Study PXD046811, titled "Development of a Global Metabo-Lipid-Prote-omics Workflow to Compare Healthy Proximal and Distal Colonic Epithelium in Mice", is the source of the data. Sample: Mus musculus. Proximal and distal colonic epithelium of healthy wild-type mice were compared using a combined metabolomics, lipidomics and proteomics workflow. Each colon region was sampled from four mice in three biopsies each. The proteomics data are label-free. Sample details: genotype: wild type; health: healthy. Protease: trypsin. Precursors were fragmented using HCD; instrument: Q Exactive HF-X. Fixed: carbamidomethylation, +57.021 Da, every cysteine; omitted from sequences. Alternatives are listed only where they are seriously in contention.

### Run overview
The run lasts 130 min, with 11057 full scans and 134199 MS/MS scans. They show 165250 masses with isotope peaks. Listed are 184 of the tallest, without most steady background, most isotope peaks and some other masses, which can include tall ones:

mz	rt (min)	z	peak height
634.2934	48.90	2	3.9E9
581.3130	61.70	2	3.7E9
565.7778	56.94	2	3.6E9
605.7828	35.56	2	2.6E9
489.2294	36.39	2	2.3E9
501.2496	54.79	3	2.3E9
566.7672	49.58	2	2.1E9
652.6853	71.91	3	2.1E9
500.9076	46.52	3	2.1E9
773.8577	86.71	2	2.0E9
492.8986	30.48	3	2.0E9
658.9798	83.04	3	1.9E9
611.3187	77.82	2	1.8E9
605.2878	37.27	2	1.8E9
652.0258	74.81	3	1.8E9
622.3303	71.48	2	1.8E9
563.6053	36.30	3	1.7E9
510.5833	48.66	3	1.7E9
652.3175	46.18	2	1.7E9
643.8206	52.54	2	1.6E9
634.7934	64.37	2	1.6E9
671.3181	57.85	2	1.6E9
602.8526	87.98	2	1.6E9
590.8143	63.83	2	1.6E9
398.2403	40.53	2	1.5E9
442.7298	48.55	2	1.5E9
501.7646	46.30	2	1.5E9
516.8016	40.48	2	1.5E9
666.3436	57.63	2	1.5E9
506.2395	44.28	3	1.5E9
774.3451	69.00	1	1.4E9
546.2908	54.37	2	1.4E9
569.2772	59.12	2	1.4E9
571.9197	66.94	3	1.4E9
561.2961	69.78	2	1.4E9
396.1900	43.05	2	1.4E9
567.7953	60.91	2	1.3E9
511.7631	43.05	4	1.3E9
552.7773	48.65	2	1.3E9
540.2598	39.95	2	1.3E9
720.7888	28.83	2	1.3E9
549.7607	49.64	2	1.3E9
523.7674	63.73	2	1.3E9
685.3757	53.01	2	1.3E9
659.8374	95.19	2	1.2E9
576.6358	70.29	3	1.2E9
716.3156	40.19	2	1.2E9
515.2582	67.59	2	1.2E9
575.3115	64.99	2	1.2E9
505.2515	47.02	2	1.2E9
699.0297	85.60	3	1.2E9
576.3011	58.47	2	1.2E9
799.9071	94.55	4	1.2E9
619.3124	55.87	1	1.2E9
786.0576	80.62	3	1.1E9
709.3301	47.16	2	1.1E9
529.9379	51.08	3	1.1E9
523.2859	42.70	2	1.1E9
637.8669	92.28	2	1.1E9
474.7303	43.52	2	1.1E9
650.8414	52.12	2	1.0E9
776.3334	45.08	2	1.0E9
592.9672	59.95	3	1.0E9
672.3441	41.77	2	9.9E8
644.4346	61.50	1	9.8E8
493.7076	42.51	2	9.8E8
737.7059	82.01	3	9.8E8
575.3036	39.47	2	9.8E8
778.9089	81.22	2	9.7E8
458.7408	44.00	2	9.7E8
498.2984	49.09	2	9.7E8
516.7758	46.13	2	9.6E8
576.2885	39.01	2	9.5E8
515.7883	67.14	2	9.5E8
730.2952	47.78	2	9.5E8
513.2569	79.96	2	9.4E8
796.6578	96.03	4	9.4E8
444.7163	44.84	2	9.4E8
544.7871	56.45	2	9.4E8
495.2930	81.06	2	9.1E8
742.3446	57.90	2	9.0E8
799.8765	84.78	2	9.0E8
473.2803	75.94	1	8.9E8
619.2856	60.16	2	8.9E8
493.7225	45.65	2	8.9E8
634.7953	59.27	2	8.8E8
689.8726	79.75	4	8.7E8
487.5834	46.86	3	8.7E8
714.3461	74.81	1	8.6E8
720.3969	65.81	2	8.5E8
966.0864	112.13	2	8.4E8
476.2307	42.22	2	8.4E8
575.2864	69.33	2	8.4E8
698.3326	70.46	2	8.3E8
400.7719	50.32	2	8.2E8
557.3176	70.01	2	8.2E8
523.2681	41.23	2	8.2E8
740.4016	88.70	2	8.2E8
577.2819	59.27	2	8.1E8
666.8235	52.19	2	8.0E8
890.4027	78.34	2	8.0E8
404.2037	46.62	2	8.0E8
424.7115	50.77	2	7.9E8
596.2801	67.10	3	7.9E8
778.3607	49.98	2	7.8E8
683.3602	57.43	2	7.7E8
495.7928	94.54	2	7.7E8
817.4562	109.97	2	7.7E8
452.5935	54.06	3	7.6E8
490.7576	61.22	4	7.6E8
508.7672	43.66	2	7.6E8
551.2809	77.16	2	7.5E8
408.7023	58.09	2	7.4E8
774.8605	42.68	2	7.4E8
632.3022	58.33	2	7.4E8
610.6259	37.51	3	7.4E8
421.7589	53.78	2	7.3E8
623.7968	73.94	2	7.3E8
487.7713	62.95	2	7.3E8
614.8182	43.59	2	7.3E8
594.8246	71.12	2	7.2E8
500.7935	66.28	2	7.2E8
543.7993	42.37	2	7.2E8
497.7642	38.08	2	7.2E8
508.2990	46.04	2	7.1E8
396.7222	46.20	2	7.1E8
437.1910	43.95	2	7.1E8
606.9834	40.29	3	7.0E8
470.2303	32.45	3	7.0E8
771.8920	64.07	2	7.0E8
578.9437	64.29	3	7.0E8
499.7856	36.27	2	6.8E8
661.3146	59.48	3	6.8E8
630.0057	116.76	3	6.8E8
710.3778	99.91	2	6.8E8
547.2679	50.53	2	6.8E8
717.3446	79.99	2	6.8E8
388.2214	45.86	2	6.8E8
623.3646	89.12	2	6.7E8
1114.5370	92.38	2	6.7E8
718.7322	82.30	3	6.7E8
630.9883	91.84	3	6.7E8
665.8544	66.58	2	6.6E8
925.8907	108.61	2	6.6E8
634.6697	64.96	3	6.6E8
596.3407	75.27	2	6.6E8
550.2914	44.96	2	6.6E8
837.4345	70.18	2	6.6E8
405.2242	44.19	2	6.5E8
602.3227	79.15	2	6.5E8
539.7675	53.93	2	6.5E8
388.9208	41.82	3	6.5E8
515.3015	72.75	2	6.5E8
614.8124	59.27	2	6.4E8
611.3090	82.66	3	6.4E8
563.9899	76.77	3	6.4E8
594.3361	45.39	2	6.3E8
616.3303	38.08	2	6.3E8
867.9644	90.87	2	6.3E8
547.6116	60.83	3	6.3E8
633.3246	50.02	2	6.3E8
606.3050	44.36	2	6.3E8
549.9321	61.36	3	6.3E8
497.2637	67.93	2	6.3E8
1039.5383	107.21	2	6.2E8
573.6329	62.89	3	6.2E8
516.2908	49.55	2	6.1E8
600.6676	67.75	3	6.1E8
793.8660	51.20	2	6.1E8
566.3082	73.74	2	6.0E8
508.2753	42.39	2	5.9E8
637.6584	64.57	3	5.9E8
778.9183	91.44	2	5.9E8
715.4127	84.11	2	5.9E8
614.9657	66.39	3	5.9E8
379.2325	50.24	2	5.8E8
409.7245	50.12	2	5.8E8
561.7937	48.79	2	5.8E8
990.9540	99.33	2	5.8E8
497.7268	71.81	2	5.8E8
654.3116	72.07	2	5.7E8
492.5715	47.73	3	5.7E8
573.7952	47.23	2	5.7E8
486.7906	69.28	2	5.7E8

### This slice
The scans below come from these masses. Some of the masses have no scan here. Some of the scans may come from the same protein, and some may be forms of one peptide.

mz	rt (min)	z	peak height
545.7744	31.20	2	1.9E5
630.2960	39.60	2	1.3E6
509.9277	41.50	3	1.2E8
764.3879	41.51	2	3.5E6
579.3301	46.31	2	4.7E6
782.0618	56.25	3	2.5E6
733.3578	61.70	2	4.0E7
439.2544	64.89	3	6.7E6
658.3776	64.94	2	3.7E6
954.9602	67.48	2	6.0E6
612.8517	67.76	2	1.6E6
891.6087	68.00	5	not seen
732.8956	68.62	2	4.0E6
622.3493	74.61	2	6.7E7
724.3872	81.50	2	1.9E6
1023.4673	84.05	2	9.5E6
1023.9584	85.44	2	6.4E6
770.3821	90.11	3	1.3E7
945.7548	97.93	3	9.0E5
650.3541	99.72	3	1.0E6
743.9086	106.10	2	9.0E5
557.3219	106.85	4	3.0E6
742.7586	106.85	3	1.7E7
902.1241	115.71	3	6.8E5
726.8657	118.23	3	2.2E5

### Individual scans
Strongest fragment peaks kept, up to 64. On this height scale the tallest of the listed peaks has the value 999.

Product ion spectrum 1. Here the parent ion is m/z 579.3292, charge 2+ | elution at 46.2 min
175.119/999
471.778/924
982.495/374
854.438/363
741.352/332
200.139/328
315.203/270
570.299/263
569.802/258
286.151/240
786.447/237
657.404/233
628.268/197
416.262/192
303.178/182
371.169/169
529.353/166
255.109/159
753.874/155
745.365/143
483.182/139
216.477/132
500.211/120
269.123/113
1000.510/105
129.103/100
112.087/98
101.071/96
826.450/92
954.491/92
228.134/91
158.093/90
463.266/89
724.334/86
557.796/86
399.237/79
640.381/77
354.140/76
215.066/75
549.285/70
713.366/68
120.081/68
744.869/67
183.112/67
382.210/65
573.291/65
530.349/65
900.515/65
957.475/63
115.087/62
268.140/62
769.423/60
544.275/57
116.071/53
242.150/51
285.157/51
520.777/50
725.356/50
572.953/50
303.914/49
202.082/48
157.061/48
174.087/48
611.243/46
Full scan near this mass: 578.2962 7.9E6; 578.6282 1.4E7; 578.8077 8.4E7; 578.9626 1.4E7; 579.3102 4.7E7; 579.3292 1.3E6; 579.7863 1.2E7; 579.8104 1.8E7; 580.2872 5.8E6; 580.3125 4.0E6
Putative peptide: KETLTPAELR
Est. probability: 0.60
What each peak is:
mz,ion
112.087,Imm-R-NH3
158.093,y1-NH3
175.119,y1
399.237,y3-H2O
900.515,y8

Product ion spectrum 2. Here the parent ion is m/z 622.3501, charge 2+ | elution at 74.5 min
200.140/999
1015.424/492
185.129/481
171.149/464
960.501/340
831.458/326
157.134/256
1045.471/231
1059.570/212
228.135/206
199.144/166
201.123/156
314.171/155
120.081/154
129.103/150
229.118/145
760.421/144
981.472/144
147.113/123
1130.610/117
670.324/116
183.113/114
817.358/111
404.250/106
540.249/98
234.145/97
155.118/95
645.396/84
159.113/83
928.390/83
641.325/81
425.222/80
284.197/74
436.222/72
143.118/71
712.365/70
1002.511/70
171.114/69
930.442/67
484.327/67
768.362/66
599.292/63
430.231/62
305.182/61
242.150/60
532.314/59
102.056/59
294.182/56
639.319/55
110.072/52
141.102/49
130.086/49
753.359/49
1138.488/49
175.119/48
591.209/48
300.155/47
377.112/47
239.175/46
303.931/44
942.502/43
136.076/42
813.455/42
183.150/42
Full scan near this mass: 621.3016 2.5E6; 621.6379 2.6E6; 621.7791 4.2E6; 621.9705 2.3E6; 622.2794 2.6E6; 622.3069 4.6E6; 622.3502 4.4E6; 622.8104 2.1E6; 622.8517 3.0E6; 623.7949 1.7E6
Putative peptide: IAVEADLQGLSK
Est. probability: 0.99
What each peak is:
mz,ion
102.056,Imm-E
129.103,y1-H2O
130.086,y1-NH3
147.113,y1
157.134,a2
185.129,b2
234.145,y2
284.197,b3
300.155,int(AVE)
404.250,y4
532.314,y5
645.396,y6
760.421,y7
813.455,y8-H2O
831.458,y8
960.501,y9
1059.570,y10
1130.610,y11
Further peaks fit a co-eluting peptide: NISCEVDMFK, charge 2, m/z 621.78; its peaks: b2 228.135, y2 294.182, y3 425.222, y4 540.249, y5 639.319, y6 768.362, y7 928.390, y8 1015.424

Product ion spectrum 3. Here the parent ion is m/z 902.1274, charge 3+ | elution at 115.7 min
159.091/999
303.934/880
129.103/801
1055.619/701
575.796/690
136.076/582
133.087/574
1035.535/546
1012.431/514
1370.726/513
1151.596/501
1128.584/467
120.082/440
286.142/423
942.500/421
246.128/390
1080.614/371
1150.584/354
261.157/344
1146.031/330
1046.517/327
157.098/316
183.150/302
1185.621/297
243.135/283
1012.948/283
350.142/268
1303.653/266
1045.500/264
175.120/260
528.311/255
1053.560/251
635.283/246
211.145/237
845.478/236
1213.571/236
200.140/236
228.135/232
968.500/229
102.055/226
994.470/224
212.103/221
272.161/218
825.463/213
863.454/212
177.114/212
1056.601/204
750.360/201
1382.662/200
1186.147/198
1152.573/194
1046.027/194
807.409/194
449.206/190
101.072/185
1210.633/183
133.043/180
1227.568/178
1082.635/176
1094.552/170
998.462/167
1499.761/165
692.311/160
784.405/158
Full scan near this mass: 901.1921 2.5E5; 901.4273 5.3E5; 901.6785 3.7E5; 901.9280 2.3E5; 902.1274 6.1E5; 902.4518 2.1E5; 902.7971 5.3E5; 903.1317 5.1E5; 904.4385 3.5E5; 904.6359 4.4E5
Putative peptide: VGEYWWSAILEGEEPIDIDKINK
Est. probability: 0.99
What each peak is:
mz,ion
102.055,Imm-E
129.103,a2
136.076,Imm-Y
157.098,b2
159.091,Imm-W
261.157,y2
272.161,int(SAI)
286.142,b3
449.206,b4
528.311,y9 2+
635.283,b5
845.478,y7
942.500,y17 2+
1035.535,y18 2+
1055.619,y9
1128.584,y19 2+
1370.726,y12
1499.761,y13

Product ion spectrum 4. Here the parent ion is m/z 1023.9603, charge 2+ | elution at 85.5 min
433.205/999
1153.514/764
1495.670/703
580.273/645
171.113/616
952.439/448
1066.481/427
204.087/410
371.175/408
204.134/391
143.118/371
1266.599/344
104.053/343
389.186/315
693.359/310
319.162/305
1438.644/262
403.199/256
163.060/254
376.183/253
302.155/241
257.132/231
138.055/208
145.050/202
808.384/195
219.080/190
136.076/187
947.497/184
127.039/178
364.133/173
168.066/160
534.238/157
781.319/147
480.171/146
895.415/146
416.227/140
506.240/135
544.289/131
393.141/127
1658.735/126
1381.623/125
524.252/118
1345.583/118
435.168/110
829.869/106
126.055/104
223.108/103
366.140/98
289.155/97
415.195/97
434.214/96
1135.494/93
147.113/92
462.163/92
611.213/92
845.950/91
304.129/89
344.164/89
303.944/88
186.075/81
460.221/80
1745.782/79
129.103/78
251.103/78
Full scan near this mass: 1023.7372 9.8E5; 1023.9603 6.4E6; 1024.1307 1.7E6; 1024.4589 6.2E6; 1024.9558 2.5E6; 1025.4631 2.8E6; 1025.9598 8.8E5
Putative peptide: AVMSYGGDLSNGSDLFGGN[Deamidated]GK
Est. probability: 0.99
What each peak is:
mz,ion
104.053,Imm-M
129.103,y1-H2O
136.076,Imm-Y
143.118,a2
147.113,y1
171.113,b2
204.134,y2
219.080,int(MS)
223.108,int(SY-CO)
251.103,int(SY)
302.155,b3
319.162,y3
371.175,b4-H2O
376.183,y4
389.186,b4
393.141,int(YGGD)
433.205,y5
534.238,b5-H2O
580.273,y6
693.359,y7
781.319,b8
808.384,y8
829.869,y17 2+
895.415,y9
952.439,y10
1066.481,y11
1153.514,y12
1266.599,y13
1381.623,y14
1438.644,y15
1495.670,y16
1658.735,y17

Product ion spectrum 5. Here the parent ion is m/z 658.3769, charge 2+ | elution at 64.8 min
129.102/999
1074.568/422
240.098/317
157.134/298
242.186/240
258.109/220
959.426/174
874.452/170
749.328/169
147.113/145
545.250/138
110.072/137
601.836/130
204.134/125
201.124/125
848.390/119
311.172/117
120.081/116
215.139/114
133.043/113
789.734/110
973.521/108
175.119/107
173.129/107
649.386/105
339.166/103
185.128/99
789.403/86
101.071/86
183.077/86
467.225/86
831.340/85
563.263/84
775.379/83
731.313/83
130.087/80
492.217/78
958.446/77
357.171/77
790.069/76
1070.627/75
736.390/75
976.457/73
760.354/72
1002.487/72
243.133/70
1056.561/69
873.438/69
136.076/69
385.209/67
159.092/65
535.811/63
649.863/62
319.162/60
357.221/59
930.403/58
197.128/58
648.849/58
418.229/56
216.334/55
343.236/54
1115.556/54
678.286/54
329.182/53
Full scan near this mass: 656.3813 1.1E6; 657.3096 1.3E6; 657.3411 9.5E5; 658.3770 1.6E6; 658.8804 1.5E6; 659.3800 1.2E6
Putative peptide: IKTVVEEVVDGK
Est. probability: 0.99
What each peak is:
mz,ion
129.102,y1-H2O
130.087,y1-NH3
147.113,y1
204.134,y2
242.186,b2
319.162,y3
343.236,b3
418.229,y4
601.836,y11 2+
649.863,parent-NH3 2+
775.379,y7
874.452,y8
973.521,y9
1056.561,y10-H2O
1074.568,y10

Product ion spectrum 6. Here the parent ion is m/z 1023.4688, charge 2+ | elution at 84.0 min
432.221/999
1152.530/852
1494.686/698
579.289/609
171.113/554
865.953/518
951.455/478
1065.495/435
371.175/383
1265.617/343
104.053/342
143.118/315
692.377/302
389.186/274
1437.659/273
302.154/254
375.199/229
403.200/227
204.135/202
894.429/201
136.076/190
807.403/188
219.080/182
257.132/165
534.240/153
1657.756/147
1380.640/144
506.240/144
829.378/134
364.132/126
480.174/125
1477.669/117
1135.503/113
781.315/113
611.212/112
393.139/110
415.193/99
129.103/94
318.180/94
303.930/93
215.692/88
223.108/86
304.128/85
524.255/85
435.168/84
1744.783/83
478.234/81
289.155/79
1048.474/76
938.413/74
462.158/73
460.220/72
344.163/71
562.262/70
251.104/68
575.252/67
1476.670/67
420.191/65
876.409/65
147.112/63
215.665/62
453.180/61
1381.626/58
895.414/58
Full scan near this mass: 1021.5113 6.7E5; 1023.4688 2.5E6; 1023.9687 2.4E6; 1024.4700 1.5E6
Against scan 4, this peptide measures about 0.98 Da lighter. The peaks in common include scan 4's b2, b3, b4, b8, y1 and y2. Moved by the same mass: that scan's y3 to 318.180, y4 to 375.199, y5 to 432.221, y6 to 579.289, y7 to 692.377.
Putative peptide: AVMSYGGDLSNGSDLFGGNGK
Est. probability: 0.99
What each peak is:
mz,ion
104.053,Imm-M
129.103,y1-H2O
136.076,Imm-Y
143.118,a2
147.112,y1
171.113,b2
204.135,y2
219.080,int(MS)
223.108,int(SY-CO)
251.104,int(SY)
302.154,b3
318.180,y3
371.175,b4-H2O
375.199,y4
389.186,b4
393.139,int(YGGD)
415.193,y5-NH3
432.221,y5
534.240,b5-H2O
562.262,y6-NH3
579.289,y6
692.377,y7
781.315,b8
807.403,y8
829.378,y17 2+
894.429,y9
938.413,y19 2+
951.455,y10
1048.474,y11-NH3
1065.495,y11
1135.503,y12-NH3
1152.530,y12
1265.617,y13
1380.640,y14
1437.659,y15
1476.670,y16-H2O
1477.669,y16-NH3
1494.686,y16
1657.756,y17
1744.783,y18

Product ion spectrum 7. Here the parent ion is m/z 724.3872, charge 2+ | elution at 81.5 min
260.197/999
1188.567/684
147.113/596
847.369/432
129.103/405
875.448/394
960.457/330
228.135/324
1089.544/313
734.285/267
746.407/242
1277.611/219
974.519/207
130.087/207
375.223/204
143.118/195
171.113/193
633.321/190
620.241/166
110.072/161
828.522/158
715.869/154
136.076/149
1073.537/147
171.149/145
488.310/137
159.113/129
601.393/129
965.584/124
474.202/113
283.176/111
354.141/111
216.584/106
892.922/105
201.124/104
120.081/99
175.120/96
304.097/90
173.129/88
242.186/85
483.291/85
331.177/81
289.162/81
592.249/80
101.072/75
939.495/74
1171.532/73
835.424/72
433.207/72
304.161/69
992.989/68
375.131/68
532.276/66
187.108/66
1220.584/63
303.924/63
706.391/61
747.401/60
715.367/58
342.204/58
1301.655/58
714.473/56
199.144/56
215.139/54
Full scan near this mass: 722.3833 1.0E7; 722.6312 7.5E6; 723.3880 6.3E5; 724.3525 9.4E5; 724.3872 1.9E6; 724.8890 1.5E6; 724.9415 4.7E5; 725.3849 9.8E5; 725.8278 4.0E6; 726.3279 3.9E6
Putative peptide: [Gln->pyro-Glu]-QNQEHNILLDIK
Est. probability: 0.90
What each peak is:
mz,ion
101.072,Imm-Q
110.072,Imm-H
129.103,y1-H2O
130.087,y1-NH3
147.113,y1
242.186,y2-H2O
260.197,y2
342.204,int(LLD)
354.141,b3
375.223,y3
483.291,y8 2+
488.310,y4
592.249,a5
601.393,y5
620.241,b5
714.473,y6
715.367,parent-H2O 2+
715.869,parent-NH3 2+
734.285,b6
828.522,y7
847.369,b7
960.457,b8
965.584,y8
1073.537,b9
1171.532,b10-NH3
1188.567,b10
1301.655,b11
Further peaks fit a co-eluting peptide: VAGMDVELTVEER, charge 2, m/z 724.36; its peaks: b2 171.113, y1 175.120, b3 228.135, y2 304.161, y3 433.207, b5 474.202, y4 532.276, y5 633.321, y6 746.407, y7 875.448, y8 974.519, y9 1089.544, y10 1220.584, y11 1277.611

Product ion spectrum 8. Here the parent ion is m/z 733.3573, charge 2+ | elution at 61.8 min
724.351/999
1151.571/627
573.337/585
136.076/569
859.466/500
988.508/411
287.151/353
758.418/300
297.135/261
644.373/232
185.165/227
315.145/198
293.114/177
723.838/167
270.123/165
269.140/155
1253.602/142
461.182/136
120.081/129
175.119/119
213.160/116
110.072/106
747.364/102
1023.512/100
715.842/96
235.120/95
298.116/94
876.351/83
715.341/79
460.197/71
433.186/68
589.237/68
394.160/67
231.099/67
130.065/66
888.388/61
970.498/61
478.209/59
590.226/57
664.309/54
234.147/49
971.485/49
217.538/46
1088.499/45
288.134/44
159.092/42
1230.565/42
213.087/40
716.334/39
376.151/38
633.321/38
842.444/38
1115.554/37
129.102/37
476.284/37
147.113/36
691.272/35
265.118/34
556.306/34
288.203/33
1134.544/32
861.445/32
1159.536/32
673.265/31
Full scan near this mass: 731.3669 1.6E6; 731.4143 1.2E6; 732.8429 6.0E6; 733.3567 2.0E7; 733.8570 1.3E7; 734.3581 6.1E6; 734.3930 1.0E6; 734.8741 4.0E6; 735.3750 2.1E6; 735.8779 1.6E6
Putative peptide: QWYETNAPSTIR
Est. probability: 0.99
What each peak is:
mz,ion
136.076,Imm-Y
159.092,Imm-W
175.119,y1
213.087,int(ET-H2O)
231.099,int(ET)
265.118,int(YE-CO)
287.151,a2
288.203,y2
293.114,int(YE)
297.135,b2-H2O
298.116,b2-NH3
315.145,b2
376.151,int(YET-H2O)
394.160,int(YET)
460.197,b3-H2O
461.182,b3-NH3
476.284,y4
478.209,b3
556.306,y5-NH3
573.337,y5
589.237,b4-H2O
590.226,b4-NH3
644.373,y6
691.272,b5-NH3
724.351,parent-H2O 2+
758.418,y7
842.444,y8-NH3
859.466,y8
876.351,b7-NH3
970.498,y9-H2O
971.485,y9-NH3
988.508,y9
1134.544,y10-NH3
1151.571,y10
Further peaks fit a co-eluting peptide: VITEYLNAQESAK, charge 2, m/z 733.38; its peaks: y1 147.113, b2 213.160, y6 633.321, y7 747.364, y9 1023.512, y11 1253.602

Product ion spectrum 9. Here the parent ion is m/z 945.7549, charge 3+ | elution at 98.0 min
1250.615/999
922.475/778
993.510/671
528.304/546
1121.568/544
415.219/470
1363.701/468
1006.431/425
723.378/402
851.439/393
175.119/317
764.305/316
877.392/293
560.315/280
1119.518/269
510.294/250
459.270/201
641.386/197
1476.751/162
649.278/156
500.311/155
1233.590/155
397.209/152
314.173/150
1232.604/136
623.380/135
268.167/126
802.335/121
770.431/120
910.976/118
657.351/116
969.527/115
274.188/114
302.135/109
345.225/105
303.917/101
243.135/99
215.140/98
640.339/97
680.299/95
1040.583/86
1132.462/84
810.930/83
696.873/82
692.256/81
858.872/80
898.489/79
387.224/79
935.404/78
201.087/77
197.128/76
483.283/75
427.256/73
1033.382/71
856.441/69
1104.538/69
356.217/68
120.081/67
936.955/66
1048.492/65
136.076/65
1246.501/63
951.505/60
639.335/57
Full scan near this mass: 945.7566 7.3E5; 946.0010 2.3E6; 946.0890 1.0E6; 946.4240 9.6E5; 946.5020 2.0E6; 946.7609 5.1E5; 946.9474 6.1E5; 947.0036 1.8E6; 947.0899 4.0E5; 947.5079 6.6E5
Putative peptide: GRESDM[Oxidation]PDEVNIDELLELDSEEER
Est. probability: 0.99
What each peak is:
mz,ion
175.119,y1
356.217,int(ELL)
649.278,y5
680.299,b12 2+
764.305,y6
802.335,b14 2+
858.872,b15 2+
877.392,y7
1006.431,y8
1033.382,b9
1119.518,y9
1132.462,b10
1232.604,y10
1246.501,b11

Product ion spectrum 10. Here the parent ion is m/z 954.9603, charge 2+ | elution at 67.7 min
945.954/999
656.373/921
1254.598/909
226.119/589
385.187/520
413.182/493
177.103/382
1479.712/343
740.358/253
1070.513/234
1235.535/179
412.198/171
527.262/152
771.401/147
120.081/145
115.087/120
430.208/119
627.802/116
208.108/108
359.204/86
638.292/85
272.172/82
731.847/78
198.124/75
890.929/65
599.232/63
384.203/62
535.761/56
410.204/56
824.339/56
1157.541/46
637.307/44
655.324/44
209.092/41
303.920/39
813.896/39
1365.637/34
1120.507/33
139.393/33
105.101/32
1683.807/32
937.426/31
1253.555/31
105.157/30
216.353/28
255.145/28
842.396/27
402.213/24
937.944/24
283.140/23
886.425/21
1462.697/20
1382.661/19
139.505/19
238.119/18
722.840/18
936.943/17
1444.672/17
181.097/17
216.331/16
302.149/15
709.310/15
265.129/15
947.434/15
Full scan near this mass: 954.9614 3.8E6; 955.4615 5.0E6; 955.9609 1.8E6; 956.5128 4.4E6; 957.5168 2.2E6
Putative peptide: QPGFPQPSPSDDPSLSPR
Est. probability: 0.99
What each peak is:
mz,ion
120.081,Imm-F
198.124,a2
208.108,b2-H2O
209.092,b2-NH3
226.119,b2
255.145,a3
265.129,b3-H2O
272.172,y2
283.140,b3
302.149,int(PGF)
359.204,y3
402.213,a4
410.204,int(PQPS)
412.198,b4-H2O
413.182,b4-NH3
430.208,b4
527.262,b5
535.761,y10 2+
599.232,int(PSPSDD)
627.802,y12 2+
637.307,b6-H2O
638.292,b6-NH3
655.324,b6
656.373,y6
731.847,y14-NH3 2+
740.358,y14 2+
771.401,y7
813.896,y15 2+
842.396,y16 2+
886.425,y8
890.929,y17 2+
945.954,parent-H2O 2+
1070.513,y10
1120.507,b11-H2O
1157.541,y11
1235.535,b12-H2O
1253.555,b12
1254.598,y12
1365.637,y13-NH3
1382.661,y13
1462.697,y14-NH3
1479.712,y14
1683.807,y16

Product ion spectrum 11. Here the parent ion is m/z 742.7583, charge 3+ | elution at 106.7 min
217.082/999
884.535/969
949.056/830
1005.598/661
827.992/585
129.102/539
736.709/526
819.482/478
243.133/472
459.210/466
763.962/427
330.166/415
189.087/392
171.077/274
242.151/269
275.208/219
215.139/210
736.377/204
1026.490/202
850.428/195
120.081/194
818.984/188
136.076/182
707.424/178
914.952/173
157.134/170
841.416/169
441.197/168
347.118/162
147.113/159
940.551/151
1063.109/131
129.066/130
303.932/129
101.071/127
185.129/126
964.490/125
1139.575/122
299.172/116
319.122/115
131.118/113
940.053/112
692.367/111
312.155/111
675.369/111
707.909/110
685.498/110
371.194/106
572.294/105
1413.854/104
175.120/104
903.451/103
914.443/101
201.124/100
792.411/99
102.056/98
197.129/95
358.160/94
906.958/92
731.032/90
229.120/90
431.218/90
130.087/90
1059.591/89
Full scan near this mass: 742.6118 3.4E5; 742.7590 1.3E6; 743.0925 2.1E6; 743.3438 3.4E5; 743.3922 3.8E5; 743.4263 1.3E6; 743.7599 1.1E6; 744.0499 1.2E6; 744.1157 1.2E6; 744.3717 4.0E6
Putative peptide: TDLEIQIEELNKDLALLKK
Est. probability: 0.99
What each peak is:
mz,ion
101.071,Imm-Q
102.056,Imm-E
129.102,y1-H2O
130.087,y1-NH3
147.113,y1
157.134,int(LA-CO)
185.129,int(LA)
189.087,a2
201.124,int(DL-CO)
215.139,int(LE-CO)
217.082,b2
229.120,int(DL)
242.151,int(IQ)
243.133,int(LE)
275.208,y2
312.155,b3-H2O
330.166,b3
358.160,int(DLE)
371.194,int(EIQ)
431.218,a4
441.197,b4-H2O
459.210,b4
572.294,b5
685.498,y6
707.424,y12 2+
763.962,y13 2+
818.984,y14-H2O 2+
819.482,y14-NH3 2+
827.992,y14 2+
884.535,y15 2+
940.053,y16-H2O 2+
940.551,y16-NH3 2+
949.056,y16 2+
1005.598,y17 2+
1063.109,y18 2+

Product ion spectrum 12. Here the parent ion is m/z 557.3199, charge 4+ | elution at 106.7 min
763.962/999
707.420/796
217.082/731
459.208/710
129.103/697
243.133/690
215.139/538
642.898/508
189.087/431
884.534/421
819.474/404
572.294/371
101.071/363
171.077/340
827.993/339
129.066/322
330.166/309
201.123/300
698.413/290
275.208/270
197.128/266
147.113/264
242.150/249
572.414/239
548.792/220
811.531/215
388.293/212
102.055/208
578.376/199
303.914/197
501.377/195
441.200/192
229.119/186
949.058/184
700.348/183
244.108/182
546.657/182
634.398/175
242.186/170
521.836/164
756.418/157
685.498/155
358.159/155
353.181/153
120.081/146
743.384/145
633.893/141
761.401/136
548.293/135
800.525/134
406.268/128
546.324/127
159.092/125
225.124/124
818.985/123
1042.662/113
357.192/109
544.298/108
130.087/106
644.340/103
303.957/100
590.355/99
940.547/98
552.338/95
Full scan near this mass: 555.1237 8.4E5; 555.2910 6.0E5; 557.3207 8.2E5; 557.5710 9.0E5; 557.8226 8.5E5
The same neutral mass as scan 11, in a different charge state and at about the same time. The peaks in common include scan 11's y1, y2, y6, y12 2+, y13 2+, y14 2+, y15 2+ and y16 2+.
Putative peptide: TDLEIQIEELNKDLALLKK
Est. probability: 0.99
What each peak is:
mz,ion
101.071,Imm-Q
102.055,Imm-E
129.103,y1-H2O
130.087,y1-NH3
147.113,y1
189.087,a2
201.123,int(DL-CO)
215.139,int(LE-CO)
217.082,b2
225.124,int(LE-H2O)
229.119,int(DL)
242.150,int(IQ)
242.186,int(LK)
243.133,int(LE)
275.208,y2
330.166,b3
358.159,int(DLE)
388.293,y3
441.200,b4-H2O
459.208,b4
501.377,y4
521.836,y9 2+
544.298,a5
572.294,b5
572.414,y5
578.376,y10 2+
633.893,y11-H2O 2+
634.398,y11-H2O 2+ isotope
642.898,y11 2+
685.498,y6
698.413,y12-H2O 2+
700.348,b6
707.420,y12 2+
763.962,y13 2+
800.525,y7
818.985,y14-H2O 2+
819.474,y14-NH3 2+
827.993,y14 2+
884.534,y15 2+
940.547,y16-NH3 2+
949.058,y16 2+
1042.662,y9

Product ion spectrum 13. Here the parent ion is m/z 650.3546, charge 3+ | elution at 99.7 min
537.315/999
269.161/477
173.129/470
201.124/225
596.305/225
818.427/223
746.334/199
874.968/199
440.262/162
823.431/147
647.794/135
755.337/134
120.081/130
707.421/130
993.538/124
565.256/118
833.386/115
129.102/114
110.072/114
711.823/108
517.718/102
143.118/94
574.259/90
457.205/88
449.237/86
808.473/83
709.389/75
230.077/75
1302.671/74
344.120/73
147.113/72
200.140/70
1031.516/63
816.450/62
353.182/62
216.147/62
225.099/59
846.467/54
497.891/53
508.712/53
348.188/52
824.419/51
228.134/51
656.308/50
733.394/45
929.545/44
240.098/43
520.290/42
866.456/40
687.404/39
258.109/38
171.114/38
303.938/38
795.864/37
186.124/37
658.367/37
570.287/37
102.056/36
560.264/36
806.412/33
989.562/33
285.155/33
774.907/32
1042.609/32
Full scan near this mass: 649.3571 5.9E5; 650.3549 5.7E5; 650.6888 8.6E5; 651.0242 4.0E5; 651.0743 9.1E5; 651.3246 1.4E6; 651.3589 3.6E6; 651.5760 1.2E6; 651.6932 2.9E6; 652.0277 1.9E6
Putative peptide: SIISETSNKIDTEIASLK
Est. probability: 0.90
What each peak is:
mz,ion
102.056,Imm-E
129.102,y1-H2O
147.113,y1
173.129,a2
201.124,b2
774.907,y14 2+
818.427,y15 2+
866.456,y16-NH3 2+
874.968,y16 2+

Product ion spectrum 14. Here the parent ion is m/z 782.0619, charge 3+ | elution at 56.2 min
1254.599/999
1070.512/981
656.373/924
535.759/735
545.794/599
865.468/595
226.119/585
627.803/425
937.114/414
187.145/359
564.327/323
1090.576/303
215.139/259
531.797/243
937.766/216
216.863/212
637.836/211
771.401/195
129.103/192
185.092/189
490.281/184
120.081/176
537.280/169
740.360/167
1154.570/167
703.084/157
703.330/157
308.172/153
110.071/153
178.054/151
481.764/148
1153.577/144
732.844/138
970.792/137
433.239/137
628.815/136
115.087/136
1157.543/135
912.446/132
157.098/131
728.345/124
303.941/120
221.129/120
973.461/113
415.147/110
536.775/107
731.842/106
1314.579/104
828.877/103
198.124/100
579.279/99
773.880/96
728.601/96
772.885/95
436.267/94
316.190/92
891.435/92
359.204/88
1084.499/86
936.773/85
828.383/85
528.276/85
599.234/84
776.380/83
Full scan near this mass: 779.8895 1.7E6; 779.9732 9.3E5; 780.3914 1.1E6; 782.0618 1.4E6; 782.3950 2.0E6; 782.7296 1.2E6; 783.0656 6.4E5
Compared with scan 10, this peptide measures about 435.26 Da heavier. Recurring here: scan 10's y6, y7, y10, y10 2+, y11, y12, y12 2+ and y14 2+. Moved by the same mass: that scan's b4 to 865.468 (b8 here), b6 to 1090.576 (b10 here).
Putative peptide: GLHKQPGFPQPSPSDDPSLSPR
Est. probability: 0.99
What each peak is:
mz,ion
110.071,Imm-H
120.081,Imm-F
157.098,int(PS-CO)
185.092,int(PS)
198.124,int(QP-CO)
226.119,int(QP)
308.172,b3
359.204,y3
415.147,int(PSDD)
433.239,b8 2+
436.267,b4
481.764,b9 2+
535.759,y10 2+
537.280,b10-NH3 2+
545.794,b10 2+
564.327,b5
579.279,y11 2+
599.234,int(PSPSDD)
627.803,y12 2+
637.836,b12 2+
656.373,y6
731.842,y14-NH3 2+
740.360,y14 2+
771.401,y7
776.380,parent-NH3 3+
865.468,b8
973.461,y9
1070.512,y10
1090.576,b10
1157.543,y11
1254.599,y12

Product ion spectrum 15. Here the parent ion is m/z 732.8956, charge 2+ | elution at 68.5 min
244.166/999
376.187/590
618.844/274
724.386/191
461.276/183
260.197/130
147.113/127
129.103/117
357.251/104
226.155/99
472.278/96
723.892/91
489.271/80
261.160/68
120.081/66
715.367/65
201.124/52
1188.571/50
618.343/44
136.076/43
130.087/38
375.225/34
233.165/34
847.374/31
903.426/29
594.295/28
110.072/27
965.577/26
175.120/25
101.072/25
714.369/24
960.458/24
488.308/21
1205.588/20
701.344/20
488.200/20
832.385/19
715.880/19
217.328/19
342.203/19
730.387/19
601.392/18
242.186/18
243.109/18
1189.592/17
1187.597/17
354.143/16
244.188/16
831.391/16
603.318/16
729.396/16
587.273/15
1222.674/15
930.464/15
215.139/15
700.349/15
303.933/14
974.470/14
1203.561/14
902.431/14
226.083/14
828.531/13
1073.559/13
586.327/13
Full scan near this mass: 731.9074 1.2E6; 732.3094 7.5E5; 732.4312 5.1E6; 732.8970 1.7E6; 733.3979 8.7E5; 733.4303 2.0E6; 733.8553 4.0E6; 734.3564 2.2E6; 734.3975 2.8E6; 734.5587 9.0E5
Relative to scan 7, this peptide measures about 17.02 Da heavier. The peaks in common include that scan's y1, y2, y3, y4, y5, y7 and y8. Moved by the same mass: scan 7's b10 to 1205.588.
Putative peptide: QNQEHNILLDIK
Est. probability: 0.99
What each peak is:
mz,ion
101.072,a1
110.072,Imm-H
129.103,y1-H2O
130.087,y1-NH3
147.113,y1
226.083,b2-NH3
242.186,y2-H2O
243.109,b2
260.197,y2
342.203,int(LLD)
354.143,b3-NH3
375.225,y3
488.308,y4
594.295,b10-H2O 2+
601.392,y5
723.892,parent-H2O 2+
724.386,parent-NH3 2+
828.531,y7
847.374,b7-NH3
960.458,b8-NH3
965.577,y8
1188.571,b10-NH3
1205.588,b10
1222.674,y10

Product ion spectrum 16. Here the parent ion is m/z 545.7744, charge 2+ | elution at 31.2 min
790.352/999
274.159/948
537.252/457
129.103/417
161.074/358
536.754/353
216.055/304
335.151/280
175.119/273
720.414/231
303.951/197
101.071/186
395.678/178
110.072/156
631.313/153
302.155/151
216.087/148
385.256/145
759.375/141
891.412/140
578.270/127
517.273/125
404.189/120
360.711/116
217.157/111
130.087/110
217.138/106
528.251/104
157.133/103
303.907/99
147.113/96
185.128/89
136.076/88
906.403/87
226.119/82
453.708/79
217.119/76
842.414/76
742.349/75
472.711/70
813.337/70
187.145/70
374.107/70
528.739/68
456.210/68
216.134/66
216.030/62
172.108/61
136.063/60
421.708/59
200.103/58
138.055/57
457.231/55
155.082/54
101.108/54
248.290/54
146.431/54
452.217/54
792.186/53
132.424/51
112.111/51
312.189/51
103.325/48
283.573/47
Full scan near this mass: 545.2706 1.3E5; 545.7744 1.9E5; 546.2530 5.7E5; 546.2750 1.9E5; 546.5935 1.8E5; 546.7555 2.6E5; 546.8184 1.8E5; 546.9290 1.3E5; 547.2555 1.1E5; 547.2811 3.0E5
Putative peptide: LAM[Oxidation]QNLNDR
Est. probability: 0.90
What each peak is:
mz,ion
101.071,Imm-Q
157.133,a2
175.119,y1
185.128,b2
404.189,y3
421.708,y7-CH4SO 2+
453.708,y7 2+
517.273,y4
537.252,parent-NH3 2+
631.313,y5
742.349,y6-NH3
759.375,y6
842.414,y7-CH4SO
906.403,y7

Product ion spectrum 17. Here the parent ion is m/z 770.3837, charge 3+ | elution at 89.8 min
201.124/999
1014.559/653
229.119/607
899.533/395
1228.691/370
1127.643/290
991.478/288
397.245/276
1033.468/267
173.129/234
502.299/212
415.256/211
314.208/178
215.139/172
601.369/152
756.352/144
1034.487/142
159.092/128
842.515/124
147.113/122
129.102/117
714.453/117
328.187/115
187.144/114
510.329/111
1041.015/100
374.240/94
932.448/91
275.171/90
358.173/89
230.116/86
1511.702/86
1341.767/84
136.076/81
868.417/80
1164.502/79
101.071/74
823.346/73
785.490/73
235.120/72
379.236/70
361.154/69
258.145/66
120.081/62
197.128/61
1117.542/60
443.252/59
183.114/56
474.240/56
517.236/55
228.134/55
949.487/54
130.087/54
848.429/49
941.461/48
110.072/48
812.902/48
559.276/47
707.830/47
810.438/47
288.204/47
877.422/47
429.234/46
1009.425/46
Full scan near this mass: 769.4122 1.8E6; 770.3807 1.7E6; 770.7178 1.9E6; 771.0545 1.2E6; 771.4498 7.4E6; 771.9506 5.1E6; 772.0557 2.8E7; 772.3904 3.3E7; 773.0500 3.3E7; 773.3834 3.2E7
Putative peptide: DLVTQQLPHLMPSNCGLEEK
Est. probability: 0.90
What each peak is:
mz,ion
101.071,Imm-Q
110.072,Imm-H
129.102,y1-H2O
130.087,y1-NH3
147.113,y1
201.124,a2
229.119,b2
258.145,y2-H2O
314.208,int(LVT)
328.187,b3
358.173,int(TQQ)
429.234,b4
517.236,y9 2+
707.830,y12 2+
756.352,y13 2+
812.902,y14 2+
868.417,y15-NH3 2+
932.448,y16-NH3 2+
991.478,y17 2+
1033.468,y9
1041.015,y18 2+
1164.502,y10
1511.702,y13

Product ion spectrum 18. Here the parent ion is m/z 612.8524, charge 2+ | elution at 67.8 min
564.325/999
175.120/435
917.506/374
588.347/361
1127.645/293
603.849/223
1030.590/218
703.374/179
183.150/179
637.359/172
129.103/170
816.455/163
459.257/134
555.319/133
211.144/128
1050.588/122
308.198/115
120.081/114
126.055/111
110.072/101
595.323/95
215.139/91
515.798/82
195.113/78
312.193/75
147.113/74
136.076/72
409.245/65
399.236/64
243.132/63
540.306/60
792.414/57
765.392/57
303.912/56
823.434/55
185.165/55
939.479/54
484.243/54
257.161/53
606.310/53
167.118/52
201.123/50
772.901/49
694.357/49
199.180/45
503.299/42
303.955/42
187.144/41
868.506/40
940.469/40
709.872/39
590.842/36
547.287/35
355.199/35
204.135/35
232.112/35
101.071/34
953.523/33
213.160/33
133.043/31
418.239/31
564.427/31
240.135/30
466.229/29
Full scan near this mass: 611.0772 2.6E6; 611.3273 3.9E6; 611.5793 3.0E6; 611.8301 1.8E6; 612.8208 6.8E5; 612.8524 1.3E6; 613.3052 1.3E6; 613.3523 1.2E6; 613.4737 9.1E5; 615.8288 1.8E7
Putative peptide: PPLTLDGIKDR
Est. probability: 0.99
What each peak is:
mz,ion
167.118,a2
175.120,y1
183.150,int(PL-CO)
187.144,int(LT-CO)
195.113,b2
211.144,int(PL)
215.139,int(LT)
308.198,b3
312.193,int(PLT)
409.245,b4
418.239,y3
459.257,y8 2+
515.798,y9 2+
540.306,int(PLTLD)
555.319,y10-H2O 2+
564.325,y10 2+
588.347,y5
603.849,parent-H2O 2+
637.359,b6
703.374,y6
816.455,y7
917.506,y8
1030.590,y9
1050.588,b10
1127.645,y10

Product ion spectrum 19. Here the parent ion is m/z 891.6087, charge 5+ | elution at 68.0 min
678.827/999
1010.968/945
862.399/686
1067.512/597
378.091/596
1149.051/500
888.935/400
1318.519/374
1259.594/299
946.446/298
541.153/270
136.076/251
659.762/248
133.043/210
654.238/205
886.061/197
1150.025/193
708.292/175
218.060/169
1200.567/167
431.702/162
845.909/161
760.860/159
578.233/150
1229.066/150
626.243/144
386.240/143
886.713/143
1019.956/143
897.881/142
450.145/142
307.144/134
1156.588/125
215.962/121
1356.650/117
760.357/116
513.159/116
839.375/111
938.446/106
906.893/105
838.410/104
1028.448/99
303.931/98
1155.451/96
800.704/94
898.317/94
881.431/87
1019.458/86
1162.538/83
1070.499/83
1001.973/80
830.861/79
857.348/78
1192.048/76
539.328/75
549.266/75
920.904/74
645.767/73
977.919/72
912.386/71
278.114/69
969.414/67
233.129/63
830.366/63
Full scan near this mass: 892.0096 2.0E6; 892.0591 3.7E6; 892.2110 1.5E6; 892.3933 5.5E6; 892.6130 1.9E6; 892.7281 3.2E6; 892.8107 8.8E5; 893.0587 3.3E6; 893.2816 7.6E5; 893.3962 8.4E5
Putative peptide: [Gln->pyro-Glu]-QIHM[Oxidation]VHKPDEDTDMYNTPYTYNAGLYNSPYSAQSHPAAK
Est. probability: 0.40
Other possibilities: [Gln->pyro-Glu]-QIHMVHKPDEDTDM[Oxidation]YNTPYTYNAGLYNSPYSAQSHPAAK, 0.20
What each peak is, assuming the first:
mz,ion
136.076,Imm-Y
386.240,y4
760.860,y14 2+
800.704,y22 3+
845.909,y16 2+
881.431,y17 2+
938.446,y18 2+
1010.968,y19-H2O 2+
1067.512,b9-H2O
1070.499,y20 2+
1156.588,y11
1192.048,y22-NH3 2+
1200.567,y22 2+
Further peaks fit a co-eluting peptide: CGCYIEDTRYPPGGSVPTDEICK, charge 3, m/z 892.06; its peaks: b2 218.060, y2 307.144, b3 378.091, b4 541.153, y4 549.266, b5 654.238, y7 862.399, b9 1155.451, y11 1162.538, y12 1259.594, b10 1318.519, y13 1356.650

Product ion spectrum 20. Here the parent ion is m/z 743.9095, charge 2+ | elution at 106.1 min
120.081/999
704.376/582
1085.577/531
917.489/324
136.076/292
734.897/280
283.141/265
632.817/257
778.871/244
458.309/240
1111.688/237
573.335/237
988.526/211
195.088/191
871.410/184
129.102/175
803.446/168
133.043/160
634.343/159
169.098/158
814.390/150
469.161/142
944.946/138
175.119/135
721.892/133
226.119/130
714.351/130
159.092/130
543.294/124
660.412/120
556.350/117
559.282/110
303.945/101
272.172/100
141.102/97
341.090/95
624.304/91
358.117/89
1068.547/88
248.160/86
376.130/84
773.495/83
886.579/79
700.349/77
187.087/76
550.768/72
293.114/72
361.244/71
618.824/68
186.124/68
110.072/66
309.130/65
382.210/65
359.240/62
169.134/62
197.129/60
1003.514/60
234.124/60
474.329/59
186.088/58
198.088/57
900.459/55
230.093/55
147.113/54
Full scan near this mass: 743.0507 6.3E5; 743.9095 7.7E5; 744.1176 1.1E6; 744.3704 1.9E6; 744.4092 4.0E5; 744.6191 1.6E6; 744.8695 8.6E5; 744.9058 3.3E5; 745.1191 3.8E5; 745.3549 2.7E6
Putative peptide: QSCPQLLWLLTK
Est. probability: 0.99
What each peak is:
mz,ion
129.102,y1-H2O
133.043,Imm-C(cam)
147.113,y1
159.092,Imm-W
198.088,b2-H2O
248.160,y2
358.117,b3-H2O
361.244,y3
376.130,b3
474.329,y4
556.350,y9 2+
660.412,y5
734.897,parent-H2O 2+
773.495,y6
886.579,y7
1111.688,y9
Further peaks fit a co-eluting peptide: GHNCPKPVLNFYEANFPANVMDVIAR, charge 4, m/z 744.12; its peaks: y1 175.119, b2 195.088, b3 309.130, y3 359.240, y4 458.309, b4 469.161, y5 573.335, y6 704.376, y7 803.446, y8 917.489, y9 988.526, b9 1003.514, y10 1085.577

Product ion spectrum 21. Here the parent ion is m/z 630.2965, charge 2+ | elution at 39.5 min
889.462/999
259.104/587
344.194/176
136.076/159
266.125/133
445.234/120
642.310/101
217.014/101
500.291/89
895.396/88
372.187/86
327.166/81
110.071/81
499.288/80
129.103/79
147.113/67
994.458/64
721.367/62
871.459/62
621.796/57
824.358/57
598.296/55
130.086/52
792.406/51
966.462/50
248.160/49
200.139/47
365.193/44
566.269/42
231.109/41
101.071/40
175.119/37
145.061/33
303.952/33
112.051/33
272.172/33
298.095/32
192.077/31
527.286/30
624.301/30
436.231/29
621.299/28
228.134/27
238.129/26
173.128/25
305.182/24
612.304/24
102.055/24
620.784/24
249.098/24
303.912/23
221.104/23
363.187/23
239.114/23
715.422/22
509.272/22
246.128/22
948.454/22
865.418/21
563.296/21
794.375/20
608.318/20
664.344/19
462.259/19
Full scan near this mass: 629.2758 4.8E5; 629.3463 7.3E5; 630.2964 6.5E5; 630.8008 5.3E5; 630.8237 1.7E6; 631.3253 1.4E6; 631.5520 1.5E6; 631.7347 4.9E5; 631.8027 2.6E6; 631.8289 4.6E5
Putative peptide: no reliable match

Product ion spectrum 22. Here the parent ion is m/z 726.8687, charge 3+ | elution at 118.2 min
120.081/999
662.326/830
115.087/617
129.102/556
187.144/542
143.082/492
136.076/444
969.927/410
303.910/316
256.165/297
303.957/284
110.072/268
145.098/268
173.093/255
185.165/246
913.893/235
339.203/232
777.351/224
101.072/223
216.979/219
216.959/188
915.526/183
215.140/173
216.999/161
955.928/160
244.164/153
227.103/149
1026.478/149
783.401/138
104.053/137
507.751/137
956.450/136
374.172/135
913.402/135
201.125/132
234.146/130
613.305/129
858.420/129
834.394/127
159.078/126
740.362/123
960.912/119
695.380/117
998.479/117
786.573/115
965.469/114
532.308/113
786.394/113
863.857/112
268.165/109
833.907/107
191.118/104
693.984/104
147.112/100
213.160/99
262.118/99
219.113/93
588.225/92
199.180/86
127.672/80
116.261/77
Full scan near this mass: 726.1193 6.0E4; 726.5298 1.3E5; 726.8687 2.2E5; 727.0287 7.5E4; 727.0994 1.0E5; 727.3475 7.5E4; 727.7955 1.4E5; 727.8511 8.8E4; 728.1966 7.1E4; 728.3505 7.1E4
Putative peptide: unassigned

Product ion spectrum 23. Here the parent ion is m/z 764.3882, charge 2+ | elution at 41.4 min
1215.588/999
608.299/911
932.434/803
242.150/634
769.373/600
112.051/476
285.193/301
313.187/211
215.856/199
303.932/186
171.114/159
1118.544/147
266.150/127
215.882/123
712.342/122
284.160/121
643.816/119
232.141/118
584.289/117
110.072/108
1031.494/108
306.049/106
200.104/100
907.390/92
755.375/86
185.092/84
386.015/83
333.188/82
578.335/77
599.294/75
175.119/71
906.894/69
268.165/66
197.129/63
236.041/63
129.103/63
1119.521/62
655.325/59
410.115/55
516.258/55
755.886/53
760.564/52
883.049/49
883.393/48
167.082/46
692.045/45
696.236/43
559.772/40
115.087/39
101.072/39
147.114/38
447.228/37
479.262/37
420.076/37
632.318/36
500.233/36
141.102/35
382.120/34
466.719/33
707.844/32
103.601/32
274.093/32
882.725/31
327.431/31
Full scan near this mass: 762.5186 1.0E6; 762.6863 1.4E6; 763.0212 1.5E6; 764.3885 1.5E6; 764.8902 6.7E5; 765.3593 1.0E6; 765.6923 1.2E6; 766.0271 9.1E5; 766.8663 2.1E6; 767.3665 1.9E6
Putative peptide: LGAAPSVYGGAGGHGTR
Est. probability: 0.99
What each peak is:
mz,ion
110.072,Imm-H
167.082,int(PS-H2O)
171.114,b2
175.119,y1
185.092,int(PS)
200.104,int(GAA)
242.150,b3
266.150,int(PSV-H2O)
284.160,int(PSV)
285.193,a4
313.187,b4
333.188,y3
447.228,int(PSVY)
466.719,y10 2+
479.262,b6-H2O
516.258,y11 2+
559.772,y12 2+
578.335,b7-H2O
584.289,y6
599.294,y13-H2O 2+
608.299,y13 2+
643.816,y14 2+
655.325,y7
707.844,y16 2+
712.342,y8
755.375,parent-H2O 2+
755.886,parent-NH3 2+
769.373,y9
932.434,y10
1031.494,y11
1118.544,y12
1215.588,y13

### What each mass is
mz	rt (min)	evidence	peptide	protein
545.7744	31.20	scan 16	LAM[Oxidation]QNLNDR	Krt20 (or a close relative)
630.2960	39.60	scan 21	no label	-
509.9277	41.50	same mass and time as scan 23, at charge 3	LGAAPSVYGGAGGHGTR	Krt20 (or a close relative)
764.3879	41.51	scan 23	LGAAPSVYGGAGGHGTR	Krt20 (or a close relative)
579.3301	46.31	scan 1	KETLTPAELR (uncertain)	S100a14, if the peptide is right
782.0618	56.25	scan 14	GLHKQPGFPQPSPSDDPSLSPR	Ppp1r14a
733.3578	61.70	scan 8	QWYETNAPSTIR	Krt20 (or a close relative)
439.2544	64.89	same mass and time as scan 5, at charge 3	IKTVVEEVVDGK	Krt20 (or a close relative)
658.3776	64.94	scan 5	IKTVVEEVVDGK	Krt20 (or a close relative)
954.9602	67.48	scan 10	QPGFPQPSPSDDPSLSPR	Ppp1r14a
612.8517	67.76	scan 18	PPLTLDGIKDR	Ndufab1
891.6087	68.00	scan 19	[Gln->pyro-Glu]-QIHM[Oxidation]VHKPDEDTDMYNTPYTYNAGLYNSPYSAQSHPAAK (only a guess)	Sorbs2 (or a close relative), if the peptide is right
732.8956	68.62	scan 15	QNQEHNILLDIK	Krt20 (or a close relative)
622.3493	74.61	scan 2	IAVEADLQGLSK	Krt20 (or a close relative)
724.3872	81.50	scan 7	[Gln->pyro-Glu]-QNQEHNILLDIK	Krt20 (or a close relative)
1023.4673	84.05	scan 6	AVMSYGGDLSNGSDLFGGNGK	Krt20 (or a close relative)
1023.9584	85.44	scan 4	AVMSYGGDLSNGSDLFGGN[Deamidated]GK	Krt20 (or a close relative)
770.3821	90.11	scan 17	DLVTQQLPHLMPSNCGLEEK	S100a14
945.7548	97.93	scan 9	GRESDM[Oxidation]PDEVNIDELLELDSEEER	Ppp1r14a
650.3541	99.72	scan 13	SIISETSNKIDTEIASLK	Ccdc90b
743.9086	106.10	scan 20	QSCPQLLWLLTK	Fam151b
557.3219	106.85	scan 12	TDLEIQIEELNKDLALLKK	Krt20 (or a close relative)
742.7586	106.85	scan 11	TDLEIQIEELNKDLALLKK	Krt20 (or a close relative)
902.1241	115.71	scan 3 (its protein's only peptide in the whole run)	VGEYWWSAILEGEEPIDIDKINK	Nudcd3 (rests on one peptide)
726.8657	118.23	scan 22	no label	-

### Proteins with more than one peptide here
- Scans 2, 4, 5, 6, 7, 8, 11, 12, 15, 16 and 23: 8 peptides of Keratin, type I cytoskeletal 20 (Krt20, Q9D312). These scans cover residues 36-52, 58-87, 111-122, 174-185, 195-213, 356-367 and 407-418 of its 431 residues.
- Scans 9, 10 and 14: 3 peptides of Protein phosphatase 1 regulatory subunit 14A (Ppp1r14a, Q91VC7). These scans cover residues 66-89 and 117-138 of its 147 residues.